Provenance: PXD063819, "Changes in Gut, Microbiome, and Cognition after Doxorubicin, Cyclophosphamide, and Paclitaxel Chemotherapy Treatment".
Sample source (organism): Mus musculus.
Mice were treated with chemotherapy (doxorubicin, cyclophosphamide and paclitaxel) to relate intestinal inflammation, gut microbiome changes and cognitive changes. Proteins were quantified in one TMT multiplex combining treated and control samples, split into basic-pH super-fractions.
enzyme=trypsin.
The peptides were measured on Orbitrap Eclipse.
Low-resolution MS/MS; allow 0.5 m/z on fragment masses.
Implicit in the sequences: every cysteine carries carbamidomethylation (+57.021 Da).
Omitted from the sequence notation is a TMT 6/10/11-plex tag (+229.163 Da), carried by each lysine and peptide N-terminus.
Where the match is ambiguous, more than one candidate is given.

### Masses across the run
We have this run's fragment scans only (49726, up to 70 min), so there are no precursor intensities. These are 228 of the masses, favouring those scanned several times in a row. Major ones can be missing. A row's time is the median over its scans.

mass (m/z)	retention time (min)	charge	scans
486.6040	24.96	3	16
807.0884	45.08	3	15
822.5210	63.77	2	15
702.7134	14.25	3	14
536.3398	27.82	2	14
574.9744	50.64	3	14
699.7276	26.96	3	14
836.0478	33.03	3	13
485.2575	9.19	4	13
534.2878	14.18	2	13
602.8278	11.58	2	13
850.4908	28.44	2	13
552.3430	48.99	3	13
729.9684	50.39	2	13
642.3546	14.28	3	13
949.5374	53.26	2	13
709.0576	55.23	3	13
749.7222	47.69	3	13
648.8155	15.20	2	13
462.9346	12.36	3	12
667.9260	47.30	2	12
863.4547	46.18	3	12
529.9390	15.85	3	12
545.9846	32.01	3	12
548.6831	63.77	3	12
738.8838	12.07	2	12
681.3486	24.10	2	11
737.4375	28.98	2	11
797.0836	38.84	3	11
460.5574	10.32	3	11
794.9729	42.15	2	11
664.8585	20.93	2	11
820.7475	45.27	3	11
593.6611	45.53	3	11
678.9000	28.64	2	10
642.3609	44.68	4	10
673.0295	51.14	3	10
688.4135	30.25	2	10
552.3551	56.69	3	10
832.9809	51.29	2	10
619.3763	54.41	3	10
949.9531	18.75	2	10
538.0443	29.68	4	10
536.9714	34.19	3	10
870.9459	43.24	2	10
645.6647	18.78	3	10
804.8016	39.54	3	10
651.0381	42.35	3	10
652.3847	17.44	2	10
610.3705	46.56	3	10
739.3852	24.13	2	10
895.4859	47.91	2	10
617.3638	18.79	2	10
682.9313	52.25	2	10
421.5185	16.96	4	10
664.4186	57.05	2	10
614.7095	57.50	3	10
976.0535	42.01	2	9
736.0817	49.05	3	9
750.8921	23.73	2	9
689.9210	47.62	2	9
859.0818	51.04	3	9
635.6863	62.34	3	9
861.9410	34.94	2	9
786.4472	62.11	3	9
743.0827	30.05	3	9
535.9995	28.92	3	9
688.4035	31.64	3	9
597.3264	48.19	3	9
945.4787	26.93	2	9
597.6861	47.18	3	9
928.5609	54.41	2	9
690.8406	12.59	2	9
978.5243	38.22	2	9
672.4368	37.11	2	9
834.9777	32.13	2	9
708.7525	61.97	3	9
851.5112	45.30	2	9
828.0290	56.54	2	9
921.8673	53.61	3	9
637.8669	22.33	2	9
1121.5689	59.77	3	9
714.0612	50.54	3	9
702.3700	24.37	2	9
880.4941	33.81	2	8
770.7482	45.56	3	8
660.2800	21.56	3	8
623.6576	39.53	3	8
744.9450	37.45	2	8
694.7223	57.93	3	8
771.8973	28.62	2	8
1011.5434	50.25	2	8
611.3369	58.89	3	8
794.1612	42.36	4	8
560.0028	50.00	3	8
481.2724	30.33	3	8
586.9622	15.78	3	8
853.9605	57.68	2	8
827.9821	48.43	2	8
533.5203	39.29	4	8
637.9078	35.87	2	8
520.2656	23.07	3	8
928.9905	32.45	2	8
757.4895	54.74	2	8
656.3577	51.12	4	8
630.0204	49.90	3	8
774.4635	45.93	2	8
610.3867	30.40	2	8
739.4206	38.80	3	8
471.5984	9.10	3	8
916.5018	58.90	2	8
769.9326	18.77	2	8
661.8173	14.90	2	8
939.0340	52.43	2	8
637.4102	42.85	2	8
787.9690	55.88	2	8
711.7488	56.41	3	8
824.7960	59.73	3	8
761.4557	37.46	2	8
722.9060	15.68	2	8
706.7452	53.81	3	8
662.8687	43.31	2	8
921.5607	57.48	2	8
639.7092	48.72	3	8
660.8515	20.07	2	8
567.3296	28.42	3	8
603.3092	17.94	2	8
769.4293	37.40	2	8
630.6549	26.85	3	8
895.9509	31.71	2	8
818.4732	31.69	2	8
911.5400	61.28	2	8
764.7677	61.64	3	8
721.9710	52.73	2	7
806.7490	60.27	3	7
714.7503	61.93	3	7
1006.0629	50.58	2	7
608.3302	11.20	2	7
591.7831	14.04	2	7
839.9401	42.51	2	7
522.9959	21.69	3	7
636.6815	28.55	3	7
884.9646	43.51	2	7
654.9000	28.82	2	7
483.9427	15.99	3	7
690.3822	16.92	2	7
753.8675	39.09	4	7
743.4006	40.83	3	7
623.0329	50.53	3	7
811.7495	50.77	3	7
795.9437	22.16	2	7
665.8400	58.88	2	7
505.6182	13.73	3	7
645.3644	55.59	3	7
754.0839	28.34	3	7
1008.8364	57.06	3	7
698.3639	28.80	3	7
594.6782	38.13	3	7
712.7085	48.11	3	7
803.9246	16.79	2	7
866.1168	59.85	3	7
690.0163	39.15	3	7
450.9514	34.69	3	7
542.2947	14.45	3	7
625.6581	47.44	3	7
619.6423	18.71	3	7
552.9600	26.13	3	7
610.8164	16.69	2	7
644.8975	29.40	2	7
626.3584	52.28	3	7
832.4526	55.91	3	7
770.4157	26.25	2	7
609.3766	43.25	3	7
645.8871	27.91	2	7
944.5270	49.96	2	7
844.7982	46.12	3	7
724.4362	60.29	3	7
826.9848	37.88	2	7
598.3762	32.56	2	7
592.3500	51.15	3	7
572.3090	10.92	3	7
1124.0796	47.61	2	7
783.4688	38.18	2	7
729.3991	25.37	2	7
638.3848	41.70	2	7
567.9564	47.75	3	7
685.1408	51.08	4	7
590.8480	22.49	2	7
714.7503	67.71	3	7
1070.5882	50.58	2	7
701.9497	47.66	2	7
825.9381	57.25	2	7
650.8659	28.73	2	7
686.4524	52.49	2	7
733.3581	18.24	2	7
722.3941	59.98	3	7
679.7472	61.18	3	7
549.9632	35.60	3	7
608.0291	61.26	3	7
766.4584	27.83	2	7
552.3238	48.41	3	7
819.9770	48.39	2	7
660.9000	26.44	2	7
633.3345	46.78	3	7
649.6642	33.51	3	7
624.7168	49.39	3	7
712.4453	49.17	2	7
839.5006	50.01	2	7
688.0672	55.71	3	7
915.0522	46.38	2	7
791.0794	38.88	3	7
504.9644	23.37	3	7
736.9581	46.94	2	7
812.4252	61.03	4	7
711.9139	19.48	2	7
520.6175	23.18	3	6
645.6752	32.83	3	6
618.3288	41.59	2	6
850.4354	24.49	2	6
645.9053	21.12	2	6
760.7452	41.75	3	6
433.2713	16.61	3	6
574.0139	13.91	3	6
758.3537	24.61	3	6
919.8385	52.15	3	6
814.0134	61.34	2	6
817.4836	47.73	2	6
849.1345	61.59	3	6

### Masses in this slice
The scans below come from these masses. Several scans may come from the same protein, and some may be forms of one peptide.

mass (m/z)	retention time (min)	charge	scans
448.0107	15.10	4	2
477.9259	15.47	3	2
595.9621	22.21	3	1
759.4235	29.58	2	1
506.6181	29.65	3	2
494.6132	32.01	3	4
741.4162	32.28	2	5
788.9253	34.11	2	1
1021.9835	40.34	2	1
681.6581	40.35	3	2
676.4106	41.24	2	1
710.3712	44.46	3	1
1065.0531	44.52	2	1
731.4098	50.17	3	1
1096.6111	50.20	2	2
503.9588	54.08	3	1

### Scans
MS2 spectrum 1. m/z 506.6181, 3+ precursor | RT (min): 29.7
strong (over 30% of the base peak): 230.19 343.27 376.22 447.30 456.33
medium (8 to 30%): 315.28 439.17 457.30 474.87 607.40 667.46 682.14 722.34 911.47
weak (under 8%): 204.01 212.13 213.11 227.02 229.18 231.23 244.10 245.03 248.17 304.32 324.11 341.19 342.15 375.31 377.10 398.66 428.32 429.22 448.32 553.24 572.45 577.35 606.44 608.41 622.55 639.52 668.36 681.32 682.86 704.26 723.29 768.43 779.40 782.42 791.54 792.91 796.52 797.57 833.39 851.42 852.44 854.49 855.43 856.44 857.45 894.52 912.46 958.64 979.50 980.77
Marked peaks: 315.28 (a1), 343.27 (b1), 376.22 (y1), 377.10 (y1 iso1), 428.32 (a2), 447.30 (y2), 448.32 (y2 iso1), 456.33 (b2 or b6²⁺), 607.40 (y3), 608.41 (y3 iso1), 667.46 (b4), 668.36 (b4 iso1), 722.34 (y4), 723.29 (y4 iso1), 796.52 (b5), 797.57 (b5 iso1), 833.39 (y5-H2O), 851.42 (y5), 894.52 (b6-NH3), 911.47 (b6), 912.46 (b6 iso1)
Putative peptide: LLPNEDCAK [99%]
From: Kallikrein-1 (Klk1, P15947) (or a close relative)

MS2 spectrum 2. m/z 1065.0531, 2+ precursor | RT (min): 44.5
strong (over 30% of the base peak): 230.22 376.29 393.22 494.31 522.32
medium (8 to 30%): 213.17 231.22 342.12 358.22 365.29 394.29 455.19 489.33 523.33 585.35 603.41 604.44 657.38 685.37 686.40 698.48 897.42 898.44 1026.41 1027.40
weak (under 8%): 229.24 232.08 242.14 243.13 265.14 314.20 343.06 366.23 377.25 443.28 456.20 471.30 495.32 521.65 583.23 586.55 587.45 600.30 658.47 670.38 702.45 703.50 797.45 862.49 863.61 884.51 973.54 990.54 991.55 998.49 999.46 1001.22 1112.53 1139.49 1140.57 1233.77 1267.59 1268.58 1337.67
Marked peaks: 358.22 (y1-H2O), 365.29 (a1), 376.29 (y1), 377.25 (y1 iso1), 393.22 (b1), 394.29 (b1 iso1), 471.30 (y2-H2O), 489.33 (y2), 494.31 (a2), 522.32 (b2), 523.33 (b2 iso1), 585.35 (y3-H2O), 603.41 (y3), 657.38 (a3), 685.37 (b3), 702.45 (y4), 862.49 (y5), 897.42 (b5), 973.54 (y6-NH3), 990.54 (y6), 991.55 (y6 iso1), 998.49 (a6), 1026.41 (b6), 1027.40 (b6 iso1), 1139.49 (b7), 1140.57 (b7 iso1), 1267.59 (b8)
Putative peptide: YEYPDELQCVNLK [99%]
From: Kallikrein-1 (Klk1, P15947)

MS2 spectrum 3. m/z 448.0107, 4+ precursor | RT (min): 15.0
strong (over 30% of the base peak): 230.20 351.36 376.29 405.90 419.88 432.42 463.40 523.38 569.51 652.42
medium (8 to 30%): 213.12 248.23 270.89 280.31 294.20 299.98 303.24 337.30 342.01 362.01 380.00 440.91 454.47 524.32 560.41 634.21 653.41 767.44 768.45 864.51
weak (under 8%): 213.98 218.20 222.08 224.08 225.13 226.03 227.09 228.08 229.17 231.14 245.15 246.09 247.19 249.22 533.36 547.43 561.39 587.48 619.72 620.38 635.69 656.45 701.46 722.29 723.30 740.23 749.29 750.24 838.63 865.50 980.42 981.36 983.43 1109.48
Marked peaks: 294.20 (b1²⁺), 351.36 (b2²⁺), 376.29 (y1), 380.00 (b6³⁺), 419.88 (b3²⁺), 432.42 (y5²⁺), 454.47 (b4-H2O²⁺), 463.40 (b4²⁺), 523.38 (y2), 524.32 (y2 iso1), 560.41 (b6-H2O²⁺), 569.51 (b6²⁺), 587.48 (b1), 634.21 (b7²⁺), 652.42 (y3), 653.41 (y3 iso1), 701.46 (b2), 767.44 (y4), 768.45 (y4 iso1), 864.51 (y5), 865.50 (y5 iso1)
Putative peptide: KNHSPDEFK [99%]
From: Enoyl-[acyl-carrier-protein] reductase, mitochondrial (Mecr, Q9DCS3)

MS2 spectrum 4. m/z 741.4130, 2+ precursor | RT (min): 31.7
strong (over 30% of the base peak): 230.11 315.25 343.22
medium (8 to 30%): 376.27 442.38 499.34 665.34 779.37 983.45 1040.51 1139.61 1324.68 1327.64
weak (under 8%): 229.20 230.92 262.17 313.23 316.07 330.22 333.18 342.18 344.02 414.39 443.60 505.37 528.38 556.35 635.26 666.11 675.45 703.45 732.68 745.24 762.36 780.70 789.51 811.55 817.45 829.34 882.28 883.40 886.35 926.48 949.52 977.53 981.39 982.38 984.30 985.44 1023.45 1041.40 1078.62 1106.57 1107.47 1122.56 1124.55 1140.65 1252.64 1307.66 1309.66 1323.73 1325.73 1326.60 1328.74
Marked peaks: 315.25 (a1), 343.22 (b1), 376.27 (y1), 414.39 (a2), 442.38 (b2), 499.34 (b3), 505.37 (y2), 556.35 (b4), 665.34 (y3), 675.45 (a5), 703.45 (b5), 762.36 (y4-NH3), 779.37 (y4), 789.51 (a6), 817.45 (b6), 926.48 (y5), 949.52 (a7), 977.53 (b7), 983.45 (y6), 984.30 (y6 iso1), 1040.51 (y7), 1041.40 (y7 iso1), 1078.62 (a8), 1106.57 (b8), 1107.47 (b8 iso1), 1139.61 (y8), 1140.65 (y8 iso1)
Putative peptide: IVGGFNCEK [99%]
From: Kallikrein-1 (Klk1, P15947) (or a close relative)

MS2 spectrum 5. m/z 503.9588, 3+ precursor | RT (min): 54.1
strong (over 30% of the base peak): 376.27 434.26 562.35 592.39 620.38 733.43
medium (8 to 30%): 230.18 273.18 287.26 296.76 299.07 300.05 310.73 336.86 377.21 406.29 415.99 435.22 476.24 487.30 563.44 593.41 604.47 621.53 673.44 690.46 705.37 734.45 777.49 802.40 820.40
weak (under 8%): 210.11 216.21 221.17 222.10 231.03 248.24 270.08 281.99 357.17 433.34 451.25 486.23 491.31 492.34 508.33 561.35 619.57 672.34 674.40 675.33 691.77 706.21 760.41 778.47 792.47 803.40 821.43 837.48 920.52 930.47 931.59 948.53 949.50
Marked peaks: 287.26 (b1), 310.73 (b3²⁺), 376.27 (y1), 377.21 (y1 iso1), 406.29 (a2), 434.26 (b2), 435.22 (b2 iso1), 562.35 (y2), 563.44 (y2 iso1), 592.39 (a3), 620.38 (b3), 621.53 (b3 iso1), 673.44 (y3-NH3), 674.40 (y3-NH3 iso1), 690.46 (y3), 733.43 (b4), 734.45 (b4 iso1), 760.41 (y4-NH3), 777.49 (y4), 778.47 (y4 iso1), 802.40 (b5-H2O), 803.40 (b5-H2O iso1), 820.40 (b5), 821.43 (b5 iso1), 930.47 (b6-H2O), 948.53 (b6), 949.50 (b6 iso1)
Putative peptide: GFWLSQWK [99%]
From: Enoyl-[acyl-carrier-protein] reductase, mitochondrial (Mecr, Q9DCS3)

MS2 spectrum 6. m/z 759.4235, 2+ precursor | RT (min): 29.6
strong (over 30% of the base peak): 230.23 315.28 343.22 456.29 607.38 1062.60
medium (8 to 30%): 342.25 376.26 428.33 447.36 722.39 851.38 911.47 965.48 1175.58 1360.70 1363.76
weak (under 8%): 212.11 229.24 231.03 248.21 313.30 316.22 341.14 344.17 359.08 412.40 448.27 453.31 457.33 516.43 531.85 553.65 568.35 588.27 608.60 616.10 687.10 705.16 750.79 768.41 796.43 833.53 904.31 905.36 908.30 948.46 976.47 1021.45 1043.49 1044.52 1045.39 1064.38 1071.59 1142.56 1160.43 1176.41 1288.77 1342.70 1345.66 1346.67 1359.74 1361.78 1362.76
The same neutral mass as scan 1, in a different charge state and at about the same time. The peaks in common include scan 1's b1, b5, b6, y1, y2, y3, y4 and y5.
Marked peaks: 315.28 (a1), 343.22 (b1), 376.26 (y1), 428.33 (a2), 447.36 (y2), 448.27 (y2 iso1), 456.29 (b2), 457.33 (b2 iso1), 531.85 (y7²⁺), 588.27 (y8²⁺), 607.38 (y3), 722.39 (y4), 768.41 (a5), 796.43 (b5), 833.53 (y5-H2O), 851.38 (y5), 911.47 (b6), 948.46 (y6-NH3), 965.48 (y6), 1044.52 (y7-H2O), 1045.39 (y7-NH3), 1062.60 (y7), 1071.59 (b7), 1142.56 (b8), 1175.58 (y8), 1176.41 (y8 iso1)
Putative peptide: LLPNEDCAK [99%]
From: Kallikrein-1 (Klk1, P15947) (or a close relative)

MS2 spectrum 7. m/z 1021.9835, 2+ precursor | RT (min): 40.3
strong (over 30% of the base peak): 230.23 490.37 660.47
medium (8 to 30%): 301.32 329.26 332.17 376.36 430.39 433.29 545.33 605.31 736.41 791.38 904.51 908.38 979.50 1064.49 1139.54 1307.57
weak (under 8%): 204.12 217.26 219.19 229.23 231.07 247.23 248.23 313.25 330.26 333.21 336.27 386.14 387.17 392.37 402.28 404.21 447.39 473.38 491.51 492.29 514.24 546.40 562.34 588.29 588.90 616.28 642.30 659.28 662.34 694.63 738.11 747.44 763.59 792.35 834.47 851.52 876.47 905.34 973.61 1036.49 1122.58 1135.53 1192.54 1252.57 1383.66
Marked peaks: 301.32 (a1), 329.26 (b1), 376.36 (y1), 402.28 (a2), 430.39 (b2), 433.29 (y2), 473.38 (y3-NH3), 490.37 (y3), 491.51 (y3 iso1), 545.33 (b3), 546.40 (b3 iso1), 588.29 (y4-NH3), 605.31 (y4), 642.30 (b4-H2O), 660.47 (b4), 736.41 (y5), 791.38 (b5), 792.35 (b5 iso1), 834.47 (y6-NH3), 851.52 (y6), 876.47 (a6), 904.51 (b6), 905.34 (b6 iso1), 908.38 (y7), 979.50 (y8), 1036.49 (a7), 1064.49 (b7), 1122.58 (y9-NH3), 1135.53 (b8), 1139.54 (y9), 1192.54 (b9), 1252.57 (y10), 1307.57 (b10), 1383.66 (y11)
Putative peptide: VTDDMLCAGDMDGGK [99%]
From: Kallikrein-1 (Klk1, P15947)

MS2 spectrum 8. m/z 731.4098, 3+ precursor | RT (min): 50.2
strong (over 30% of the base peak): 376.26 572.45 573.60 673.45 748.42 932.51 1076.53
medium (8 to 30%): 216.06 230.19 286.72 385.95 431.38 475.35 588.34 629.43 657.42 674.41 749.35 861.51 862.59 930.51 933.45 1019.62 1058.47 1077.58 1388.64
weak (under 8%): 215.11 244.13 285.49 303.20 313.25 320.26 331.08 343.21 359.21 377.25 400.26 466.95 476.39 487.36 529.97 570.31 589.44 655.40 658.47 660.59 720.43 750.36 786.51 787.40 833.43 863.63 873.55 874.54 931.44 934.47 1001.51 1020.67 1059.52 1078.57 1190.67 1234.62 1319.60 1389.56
Marked peaks: 286.72 (y3²⁺), 343.21 (b1), 359.21 (y1-NH3), 376.26 (y1), 377.25 (y1 iso1), 400.26 (b2), 431.38 (b6²⁺), 475.35 (y2), 476.39 (y2 iso1), 487.36 (b3), 529.97 (b9-H2O²⁺), 570.31 (b4-H2O), 572.45 (y3), 573.60 (y3 iso1), 588.34 (b4), 589.44 (b4 iso1), 655.40 (y4-H2O), 657.42 (y11-H2O²⁺), 673.45 (y4), 674.41 (y4 iso1), 720.43 (a5), 748.42 (b5), 749.35 (b5 iso1), 786.51 (y5), 787.40 (y5 iso1), 833.43 (a6), 861.51 (b6), 862.59 (b6 iso1), 873.55 (y6), 930.51 (y7), 931.44 (y7 iso1), 932.51 (b7), 933.45 (b7 iso1), 1001.51 (b8-H2O), 1019.62 (b8), 1020.67 (b8 iso1), 1058.47 (b9-H2O), 1059.52 (b9-H2O iso1), 1076.53 (b9), 1077.58 (b9 iso1), 1319.60 (b11), 1388.64 (b12-H2O), 1389.56 (b12-H2O iso1)
Putative peptide: LGSTCLASGWGSITPVK [99%]
From: Kallikrein-1 (Klk1, P15947)

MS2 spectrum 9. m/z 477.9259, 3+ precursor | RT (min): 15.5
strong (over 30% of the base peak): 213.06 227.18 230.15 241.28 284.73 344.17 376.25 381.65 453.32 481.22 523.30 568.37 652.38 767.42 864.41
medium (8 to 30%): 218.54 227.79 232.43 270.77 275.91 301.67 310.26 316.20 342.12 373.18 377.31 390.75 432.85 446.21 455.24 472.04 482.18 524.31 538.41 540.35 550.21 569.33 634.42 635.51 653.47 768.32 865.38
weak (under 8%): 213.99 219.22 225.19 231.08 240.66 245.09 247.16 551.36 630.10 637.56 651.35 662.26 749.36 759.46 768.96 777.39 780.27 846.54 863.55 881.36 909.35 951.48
Relative to scan 3, the neutral mass is about 357.26 Da lighter. Recurring here: that scan's y1, y2, y3, y4, y5 and y5²⁺. Moved by the same mass, divided by the ion's charge: scan 3's b2 to 344.17 (b1 here), b3²⁺ to 241.28 (b2²⁺ here), b4²⁺ to 284.73 (b3²⁺ here), b6²⁺ to 390.75 (b5²⁺ here), b7²⁺ to 455.24 (b6²⁺ here).
Marked peaks: 241.28 (b2²⁺), 284.73 (b3²⁺), 316.20 (a1), 344.17 (b1), 376.25 (y1), 377.31 (y1 iso1), 381.65 (b5-H2O²⁺), 390.75 (b5²⁺), 432.85 (y5²⁺), 446.21 (b6-H2O²⁺), 453.32 (a2), 455.24 (b6²⁺), 472.04 (precursor-H2O³⁺), 481.22 (b2), 482.18 (b2 iso1), 523.30 (y2), 524.31 (y2 iso1), 540.35 (a3), 550.21 (b3-H2O), 551.36 (b3-H2O iso1), 568.37 (b3), 569.33 (b3 iso1), 634.42 (y3-H2O), 635.51 (y3-H2O iso1), 652.38 (y3), 653.47 (y3 iso1), 749.36 (y4-H2O), 767.42 (y4), 768.32 (y4 iso1), 780.27 (b5), 864.41 (y5), 865.38 (y5 iso1), 909.35 (b6), 951.48 (y6)
Putative peptide: NHSPDEFK [99%]
From: Enoyl-[acyl-carrier-protein] reductase, mitochondrial (Mecr, Q9DCS3)

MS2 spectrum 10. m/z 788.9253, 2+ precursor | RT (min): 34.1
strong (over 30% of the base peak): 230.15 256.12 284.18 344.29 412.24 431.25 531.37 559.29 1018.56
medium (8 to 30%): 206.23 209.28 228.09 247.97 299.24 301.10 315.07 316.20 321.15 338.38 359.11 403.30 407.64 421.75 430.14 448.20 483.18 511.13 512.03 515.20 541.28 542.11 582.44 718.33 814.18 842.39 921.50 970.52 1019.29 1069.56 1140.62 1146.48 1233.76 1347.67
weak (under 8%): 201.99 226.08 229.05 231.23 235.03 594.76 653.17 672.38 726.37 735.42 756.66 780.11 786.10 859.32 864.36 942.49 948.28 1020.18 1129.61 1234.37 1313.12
Marked peaks: 316.20 (a1), 321.15 (y2-NH3), 338.38 (y2), 344.29 (b1), 403.30 (a2), 431.25 (b2), 531.37 (a3), 541.28 (b3-H2O), 542.11 (b3-H2O iso1), 559.29 (b3), 718.33 (y6-NH3), 735.42 (y6), 780.11 (precursor-H2O²⁺), 842.39 (b5), 921.50 (y7), 942.49 (a6), 970.52 (b6), 1018.56 (y8), 1069.56 (b7), 1129.61 (y9-NH3), 1140.62 (b8), 1146.48 (y9), 1233.76 (y10)
Putative peptide: NSQPWQVAVYR [99%]
From: Kallikrein-1 (Klk1, P15947) (or a close relative)

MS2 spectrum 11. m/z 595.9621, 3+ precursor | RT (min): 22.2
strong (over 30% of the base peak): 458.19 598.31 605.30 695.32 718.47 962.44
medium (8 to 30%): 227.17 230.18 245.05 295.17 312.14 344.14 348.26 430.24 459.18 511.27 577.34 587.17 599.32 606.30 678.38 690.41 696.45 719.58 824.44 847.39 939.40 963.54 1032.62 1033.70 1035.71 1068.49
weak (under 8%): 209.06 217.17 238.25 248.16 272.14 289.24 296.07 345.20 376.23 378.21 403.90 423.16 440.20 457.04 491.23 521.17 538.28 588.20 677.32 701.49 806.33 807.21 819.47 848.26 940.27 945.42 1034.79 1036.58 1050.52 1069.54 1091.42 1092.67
Marked peaks: 295.17 (y2-NH3), 312.14 (y2), 344.14 (b1), 348.26 (y6²⁺), 423.16 (y3-NH3), 430.24 (a2), 458.19 (b2), 459.18 (b2 iso1), 511.27 (y4), 577.34 (a3), 598.31 (y5), 599.32 (y5 iso1), 605.30 (b3), 606.30 (b3 iso1), 677.32 (y6-H2O), 690.41 (a4), 695.32 (y6), 696.45 (y6 iso1), 718.47 (b4), 719.58 (b4 iso1), 819.47 (a5), 824.44 (y7), 847.39 (b5), 848.26 (b5 iso1), 939.40 (y8), 940.27 (y8 iso1), 945.42 (b6-NH3), 962.44 (b6), 963.54 (b6 iso1), 1068.49 (y9), 1069.54 (y9 iso1), 1091.42 (b7)
Putative peptide: NNFLEDEPSAQHR [99%]
From: Kallikrein-1 (Klk1, P15947)

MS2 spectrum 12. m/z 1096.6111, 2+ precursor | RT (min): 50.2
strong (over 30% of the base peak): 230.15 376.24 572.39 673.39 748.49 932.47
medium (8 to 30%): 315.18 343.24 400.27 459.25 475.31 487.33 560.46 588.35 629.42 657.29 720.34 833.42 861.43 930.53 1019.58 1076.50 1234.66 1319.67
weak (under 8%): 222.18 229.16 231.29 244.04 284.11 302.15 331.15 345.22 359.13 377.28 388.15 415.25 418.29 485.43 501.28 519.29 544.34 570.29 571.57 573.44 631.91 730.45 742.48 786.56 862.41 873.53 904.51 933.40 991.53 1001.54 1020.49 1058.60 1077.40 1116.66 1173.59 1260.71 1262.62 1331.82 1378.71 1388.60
The same neutral mass as scan 8, in a different charge state and at about the same time. Shared peaks include that scan's b11, y1, y2, y3, y4, y5, y6 and y7.
Marked peaks: 315.18 (a1), 343.24 (b1), 376.24 (y1), 377.28 (y1 iso1), 400.27 (b2), 459.25 (a3), 475.31 (y2), 487.33 (b3), 560.46 (a4), 570.29 (b4-H2O), 572.39 (y3), 573.44 (y3 iso1), 588.35 (b4), 657.29 (y11-H2O²⁺), 673.39 (y4), 720.34 (a5), 730.45 (b5-H2O), 748.49 (b5), 786.56 (y5), 833.42 (a6), 861.43 (b6), 862.41 (b6 iso1), 873.53 (y6), 904.51 (a7), 930.53 (y7), 932.47 (b7), 933.40 (b7 iso1), 991.53 (a8), 1001.54 (b8-H2O), 1019.58 (b8), 1020.49 (b8 iso1), 1058.60 (b9-H2O), 1076.50 (b9), 1077.40 (b9 iso1), 1116.66 (y8), 1173.59 (y9), 1234.66 (a10), 1260.71 (y10), 1262.62 (b10), 1319.67 (b11), 1331.82 (y11), 1378.71 (a12), 1388.60 (b12-H2O)
Putative peptide: LGSTCLASGWGSITPVK [99%]
From: Kallikrein-1 (Klk1, P15947)

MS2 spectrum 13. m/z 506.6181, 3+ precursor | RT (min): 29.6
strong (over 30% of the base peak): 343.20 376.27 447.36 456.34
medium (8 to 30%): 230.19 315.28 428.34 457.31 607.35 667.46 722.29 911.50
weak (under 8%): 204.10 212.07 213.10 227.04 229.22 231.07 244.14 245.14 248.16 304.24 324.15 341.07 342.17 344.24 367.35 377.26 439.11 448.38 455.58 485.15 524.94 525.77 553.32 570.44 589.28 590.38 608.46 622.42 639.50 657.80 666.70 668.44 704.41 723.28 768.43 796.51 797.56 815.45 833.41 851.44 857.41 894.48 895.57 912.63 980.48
Same precursor as scan 1 and at about the same time. Recurring here: that scan's b4, b5, b6, y1, y2, y3, y4 and y5.
Marked peaks: 304.24 (y3²⁺), 315.28 (a1), 343.20 (b1), 376.27 (y1), 377.26 (y1 iso1), 428.34 (a2), 447.36 (y2), 448.38 (y2 iso1), 456.34 (b2 or b6²⁺), 607.35 (y3), 608.46 (y3 iso1), 667.46 (b4), 668.44 (b4 iso1), 722.29 (y4), 723.28 (y4 iso1), 796.51 (b5), 797.56 (b5 iso1), 833.41 (y5-H2O), 851.44 (y5), 894.48 (b6-NH3), 895.57 (b6-NH3 iso1), 911.50 (b6), 912.63 (b6 iso1)
Putative peptide: LLPNEDCAK [99%]
From: Kallikrein-1 (Klk1, P15947) (or a close relative)

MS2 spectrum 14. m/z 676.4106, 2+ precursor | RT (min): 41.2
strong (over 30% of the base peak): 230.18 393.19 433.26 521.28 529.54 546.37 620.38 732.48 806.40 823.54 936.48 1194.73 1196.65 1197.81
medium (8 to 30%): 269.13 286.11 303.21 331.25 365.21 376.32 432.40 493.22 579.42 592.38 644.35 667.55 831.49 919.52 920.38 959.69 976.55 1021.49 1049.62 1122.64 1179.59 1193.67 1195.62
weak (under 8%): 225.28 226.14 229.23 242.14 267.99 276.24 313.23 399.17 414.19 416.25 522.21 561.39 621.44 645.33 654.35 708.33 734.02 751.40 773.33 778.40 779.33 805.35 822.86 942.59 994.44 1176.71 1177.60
Marked peaks: 365.21 (a1), 376.32 (y1), 393.19 (b1), 433.26 (y2), 493.22 (a2), 521.28 (b2), 522.21 (b2 iso1), 546.37 (y3), 592.38 (a3), 620.38 (b3), 621.44 (b3 iso1), 667.55 (precursor-H2O²⁺), 732.48 (y4), 778.40 (a4), 806.40 (b4), 831.49 (y5), 919.52 (b5), 920.38 (b5 iso1), 942.59 (y6-NH3), 959.69 (y6), 976.55 (b6)
Putative peptide: YQVWLGK [99%]
From: Kallikrein-1 (Klk1, P15947) (or a close relative)

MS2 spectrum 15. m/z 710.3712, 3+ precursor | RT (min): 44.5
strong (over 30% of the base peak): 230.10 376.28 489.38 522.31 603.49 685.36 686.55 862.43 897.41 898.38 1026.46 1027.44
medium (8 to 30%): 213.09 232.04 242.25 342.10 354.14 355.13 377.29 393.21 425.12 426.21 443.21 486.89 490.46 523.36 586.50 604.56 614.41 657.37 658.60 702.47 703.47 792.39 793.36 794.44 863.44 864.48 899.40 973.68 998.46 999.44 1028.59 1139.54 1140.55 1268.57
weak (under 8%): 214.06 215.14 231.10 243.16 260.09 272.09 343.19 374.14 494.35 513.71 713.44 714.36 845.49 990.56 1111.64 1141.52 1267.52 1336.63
Same neutral mass as scan 2, in a different charge state and at about the same time. The peaks in common include that scan's b7, b8, y1, y2, y3, y4, y5 and y6.
Marked peaks: 376.28 (y1), 377.29 (y1 iso1), 393.21 (b1), 489.38 (y2), 490.46 (y2 iso1), 494.35 (a2), 513.71 (b6²⁺), 522.31 (b2), 523.36 (b2 iso1), 603.49 (y3), 604.56 (y3 iso1), 657.37 (a3), 685.36 (b3), 686.55 (b3 iso1), 702.47 (y4), 703.47 (y4 iso1), 845.49 (y5-NH3), 862.43 (y5), 897.41 (b5), 898.38 (b5 iso1), 990.56 (y6), 1026.46 (b6), 1027.44 (b6 iso1), 1139.54 (b7), 1140.55 (b7 iso1), 1267.52 (b8)
Putative peptide: YEYPDELQCVNLK [99%]
From: Kallikrein-1 (Klk1, P15947)

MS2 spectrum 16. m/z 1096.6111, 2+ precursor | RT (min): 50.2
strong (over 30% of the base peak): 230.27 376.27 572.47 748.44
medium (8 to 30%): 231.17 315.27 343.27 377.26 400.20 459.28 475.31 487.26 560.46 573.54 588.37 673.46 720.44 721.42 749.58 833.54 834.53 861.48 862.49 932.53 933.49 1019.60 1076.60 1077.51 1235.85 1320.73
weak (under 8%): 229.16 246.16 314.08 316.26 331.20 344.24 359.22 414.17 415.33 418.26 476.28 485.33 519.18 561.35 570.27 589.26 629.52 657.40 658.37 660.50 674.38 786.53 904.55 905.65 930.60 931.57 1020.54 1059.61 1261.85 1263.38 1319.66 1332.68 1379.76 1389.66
Same precursor as scan 12 and at about the same time. The peaks in common include that scan's b9, b11, y1, y2, y3, y4, y5 and y7.
Marked peaks: 315.27 (a1), 343.27 (b1), 359.22 (y1-NH3), 376.27 (y1), 377.26 (y1 iso1), 400.20 (b2), 459.28 (a3), 475.31 (y2), 476.28 (y2 iso1), 487.26 (b3), 560.46 (a4), 570.27 (b4-H2O), 572.47 (y3), 573.54 (y3 iso1), 588.37 (b4), 589.26 (b4 iso1), 657.40 (y11-H2O²⁺), 673.46 (y4), 674.38 (y4 iso1), 720.44 (a5), 748.44 (b5), 749.58 (b5 iso1), 786.53 (y5), 833.54 (a6), 861.48 (b6), 862.49 (b6 iso1), 904.55 (a7), 930.60 (y7), 931.57 (y7 iso1), 932.53 (b7), 1019.60 (b8), 1020.54 (b8 iso1), 1076.60 (b9), 1319.66 (b11), 1389.66 (b12-NH3)
Putative peptide: LGSTCLASGWGSITPVK [99%]
From: Kallikrein-1 (Klk1, P15947)

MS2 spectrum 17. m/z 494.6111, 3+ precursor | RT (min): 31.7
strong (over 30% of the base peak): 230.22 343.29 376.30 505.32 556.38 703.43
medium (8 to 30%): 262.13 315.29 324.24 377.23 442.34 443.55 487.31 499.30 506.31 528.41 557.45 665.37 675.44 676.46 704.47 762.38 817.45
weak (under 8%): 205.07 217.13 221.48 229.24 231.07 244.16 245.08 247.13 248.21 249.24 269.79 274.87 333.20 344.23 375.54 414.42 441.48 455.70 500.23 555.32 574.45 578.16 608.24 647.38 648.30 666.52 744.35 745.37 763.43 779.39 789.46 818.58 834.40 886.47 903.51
The same neutral mass as scan 4, in a different charge state and at about the same time. The peaks in common include that scan's b3, b4, b5, b6, y1, y2, y3 and y4.
Marked peaks: 269.79 (b4-H2O²⁺), 315.29 (a1), 333.20 (y3²⁺), 343.29 (b1), 376.30 (y1), 377.23 (y1 iso1), 414.42 (a2), 442.34 (b2), 487.31 (y2-H2O), 499.30 (b3), 500.23 (b3 iso1), 505.32 (y2), 506.31 (y2 iso1), 556.38 (b4), 557.45 (b4 iso1), 647.38 (y3-H2O), 648.30 (y3-NH3), 665.37 (y3), 666.52 (y3 iso1), 703.43 (b5), 704.47 (b5 iso1), 762.38 (y4-NH3), 763.43 (y4-NH3 iso1), 779.39 (y4), 817.45 (b6), 818.58 (b6 iso1)
Putative peptide: IVGGFNCEK [99%]
From: Kallikrein-1 (Klk1, P15947) (or a close relative)

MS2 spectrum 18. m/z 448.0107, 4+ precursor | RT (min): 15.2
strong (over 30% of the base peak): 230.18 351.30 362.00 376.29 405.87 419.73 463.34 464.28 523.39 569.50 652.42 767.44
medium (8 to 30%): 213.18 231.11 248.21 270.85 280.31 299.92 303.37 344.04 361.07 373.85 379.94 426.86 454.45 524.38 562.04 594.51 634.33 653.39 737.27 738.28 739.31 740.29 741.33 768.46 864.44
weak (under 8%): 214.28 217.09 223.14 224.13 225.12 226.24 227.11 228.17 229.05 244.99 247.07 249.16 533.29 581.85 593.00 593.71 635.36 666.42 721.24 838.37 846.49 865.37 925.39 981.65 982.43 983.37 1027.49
The same precursor as scan 3 and at about the same time. Shared peaks include scan 3's b4²⁺, b6²⁺, b6³⁺, y1, y2, y3, y4 and y5.
Marked peaks: 351.30 (b2²⁺), 376.29 (y1), 379.94 (b6³⁺), 419.73 (b3²⁺), 454.45 (b4-H2O²⁺), 463.34 (b4²⁺), 523.39 (y2), 524.38 (y2 iso1), 569.50 (b6²⁺), 593.00 (y8-H2O²⁺), 634.33 (b7²⁺ or y3-H2O), 652.42 (y3), 653.39 (y3 iso1), 767.44 (y4), 768.46 (y4 iso1), 838.37 (b3), 846.49 (y5-H2O), 864.44 (y5), 865.37 (y5 iso1), 925.39 (b4)
Putative peptide: KNHSPDEFK [99%]
From: Enoyl-[acyl-carrier-protein] reductase, mitochondrial (Mecr, Q9DCS3)

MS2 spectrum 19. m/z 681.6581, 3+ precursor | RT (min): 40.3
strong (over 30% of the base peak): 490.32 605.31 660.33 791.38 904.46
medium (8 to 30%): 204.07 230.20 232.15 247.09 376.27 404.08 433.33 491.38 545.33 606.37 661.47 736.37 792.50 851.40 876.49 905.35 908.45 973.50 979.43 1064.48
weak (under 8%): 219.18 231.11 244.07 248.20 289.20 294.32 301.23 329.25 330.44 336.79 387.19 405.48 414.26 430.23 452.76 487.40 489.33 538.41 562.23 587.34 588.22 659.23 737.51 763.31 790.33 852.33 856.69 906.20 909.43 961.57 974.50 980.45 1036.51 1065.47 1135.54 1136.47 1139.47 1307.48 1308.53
Same neutral mass as scan 7, in a different charge state and at about the same time. The peaks in common include scan 7's y2, y3, y4, y5, y6, y7, y8 and y9.
Marked peaks: 301.23 (a1), 329.25 (b1), 376.27 (y1), 430.23 (b2), 433.33 (y2), 490.32 (y3), 491.38 (y3 iso1), 545.33 (b3), 587.34 (y4-H2O), 605.31 (y4), 606.37 (y4 iso1), 660.33 (b4), 661.47 (b4 iso1), 736.37 (y5), 737.51 (y5 iso1), 791.38 (b5), 792.50 (b5 iso1), 851.40 (y6), 852.33 (y6 iso1), 876.49 (a6), 904.46 (b6), 905.35 (b6 iso1), 908.45 (y7), 909.43 (y7 iso1), 979.43 (y8), 980.45 (y8 iso1), 1064.48 (b7), 1065.47 (b7 iso1), 1135.54 (b8), 1136.47 (b8 iso1), 1139.47 (y9), 1307.48 (b10), 1308.53 (b10 iso1)
Putative peptide: VTDDMLCAGDMDGGK [99%]
From: Kallikrein-1 (Klk1, P15947)

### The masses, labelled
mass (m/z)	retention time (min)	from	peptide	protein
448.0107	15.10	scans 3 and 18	KNHSPDEFK	Mecr
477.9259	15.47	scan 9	NHSPDEFK	Mecr
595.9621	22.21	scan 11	NNFLEDEPSAQHR	Klk1
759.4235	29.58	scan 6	LLPNEDCAK	Klk1 (or a close relative)
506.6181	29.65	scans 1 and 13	LLPNEDCAK	Klk1 (or a close relative)
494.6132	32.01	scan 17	IVGGFNCEK	Klk1 (or a close relative)
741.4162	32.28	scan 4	IVGGFNCEK	Klk1 (or a close relative)
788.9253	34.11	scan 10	NSQPWQVAVYR	Klk1 (or a close relative)
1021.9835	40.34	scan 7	VTDDMLCAGDMDGGK	Klk1
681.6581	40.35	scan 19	VTDDMLCAGDMDGGK	Klk1
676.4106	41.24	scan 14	YQVWLGK	Klk1 (or a close relative)
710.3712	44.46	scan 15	YEYPDELQCVNLK	Klk1
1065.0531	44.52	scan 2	YEYPDELQCVNLK	Klk1
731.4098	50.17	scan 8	LGSTCLASGWGSITPVK	Klk1
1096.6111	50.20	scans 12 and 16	LGSTCLASGWGSITPVK	Klk1
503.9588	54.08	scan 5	GFWLSQWK	Mecr

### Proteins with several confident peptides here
- Scans 1, 2, 4, 6, 7, 8, 10, 11, 12, 13, 14, 15, 16, 17 and 19: 8 peptides of Kallikrein-1 (Klk1, P15947). These scans cover residues 25-44, 71-90, 148-186 and 192-206 of its 261 residues. 4 of the peptides could also come from a close relative.
- Scans 3, 5, 9 and 18: 3 peptides of Enoyl-[acyl-carrier-protein] reductase, mitochondrial (Mecr, Q9DCS3). These scans cover residues 309-325 of its 373 residues.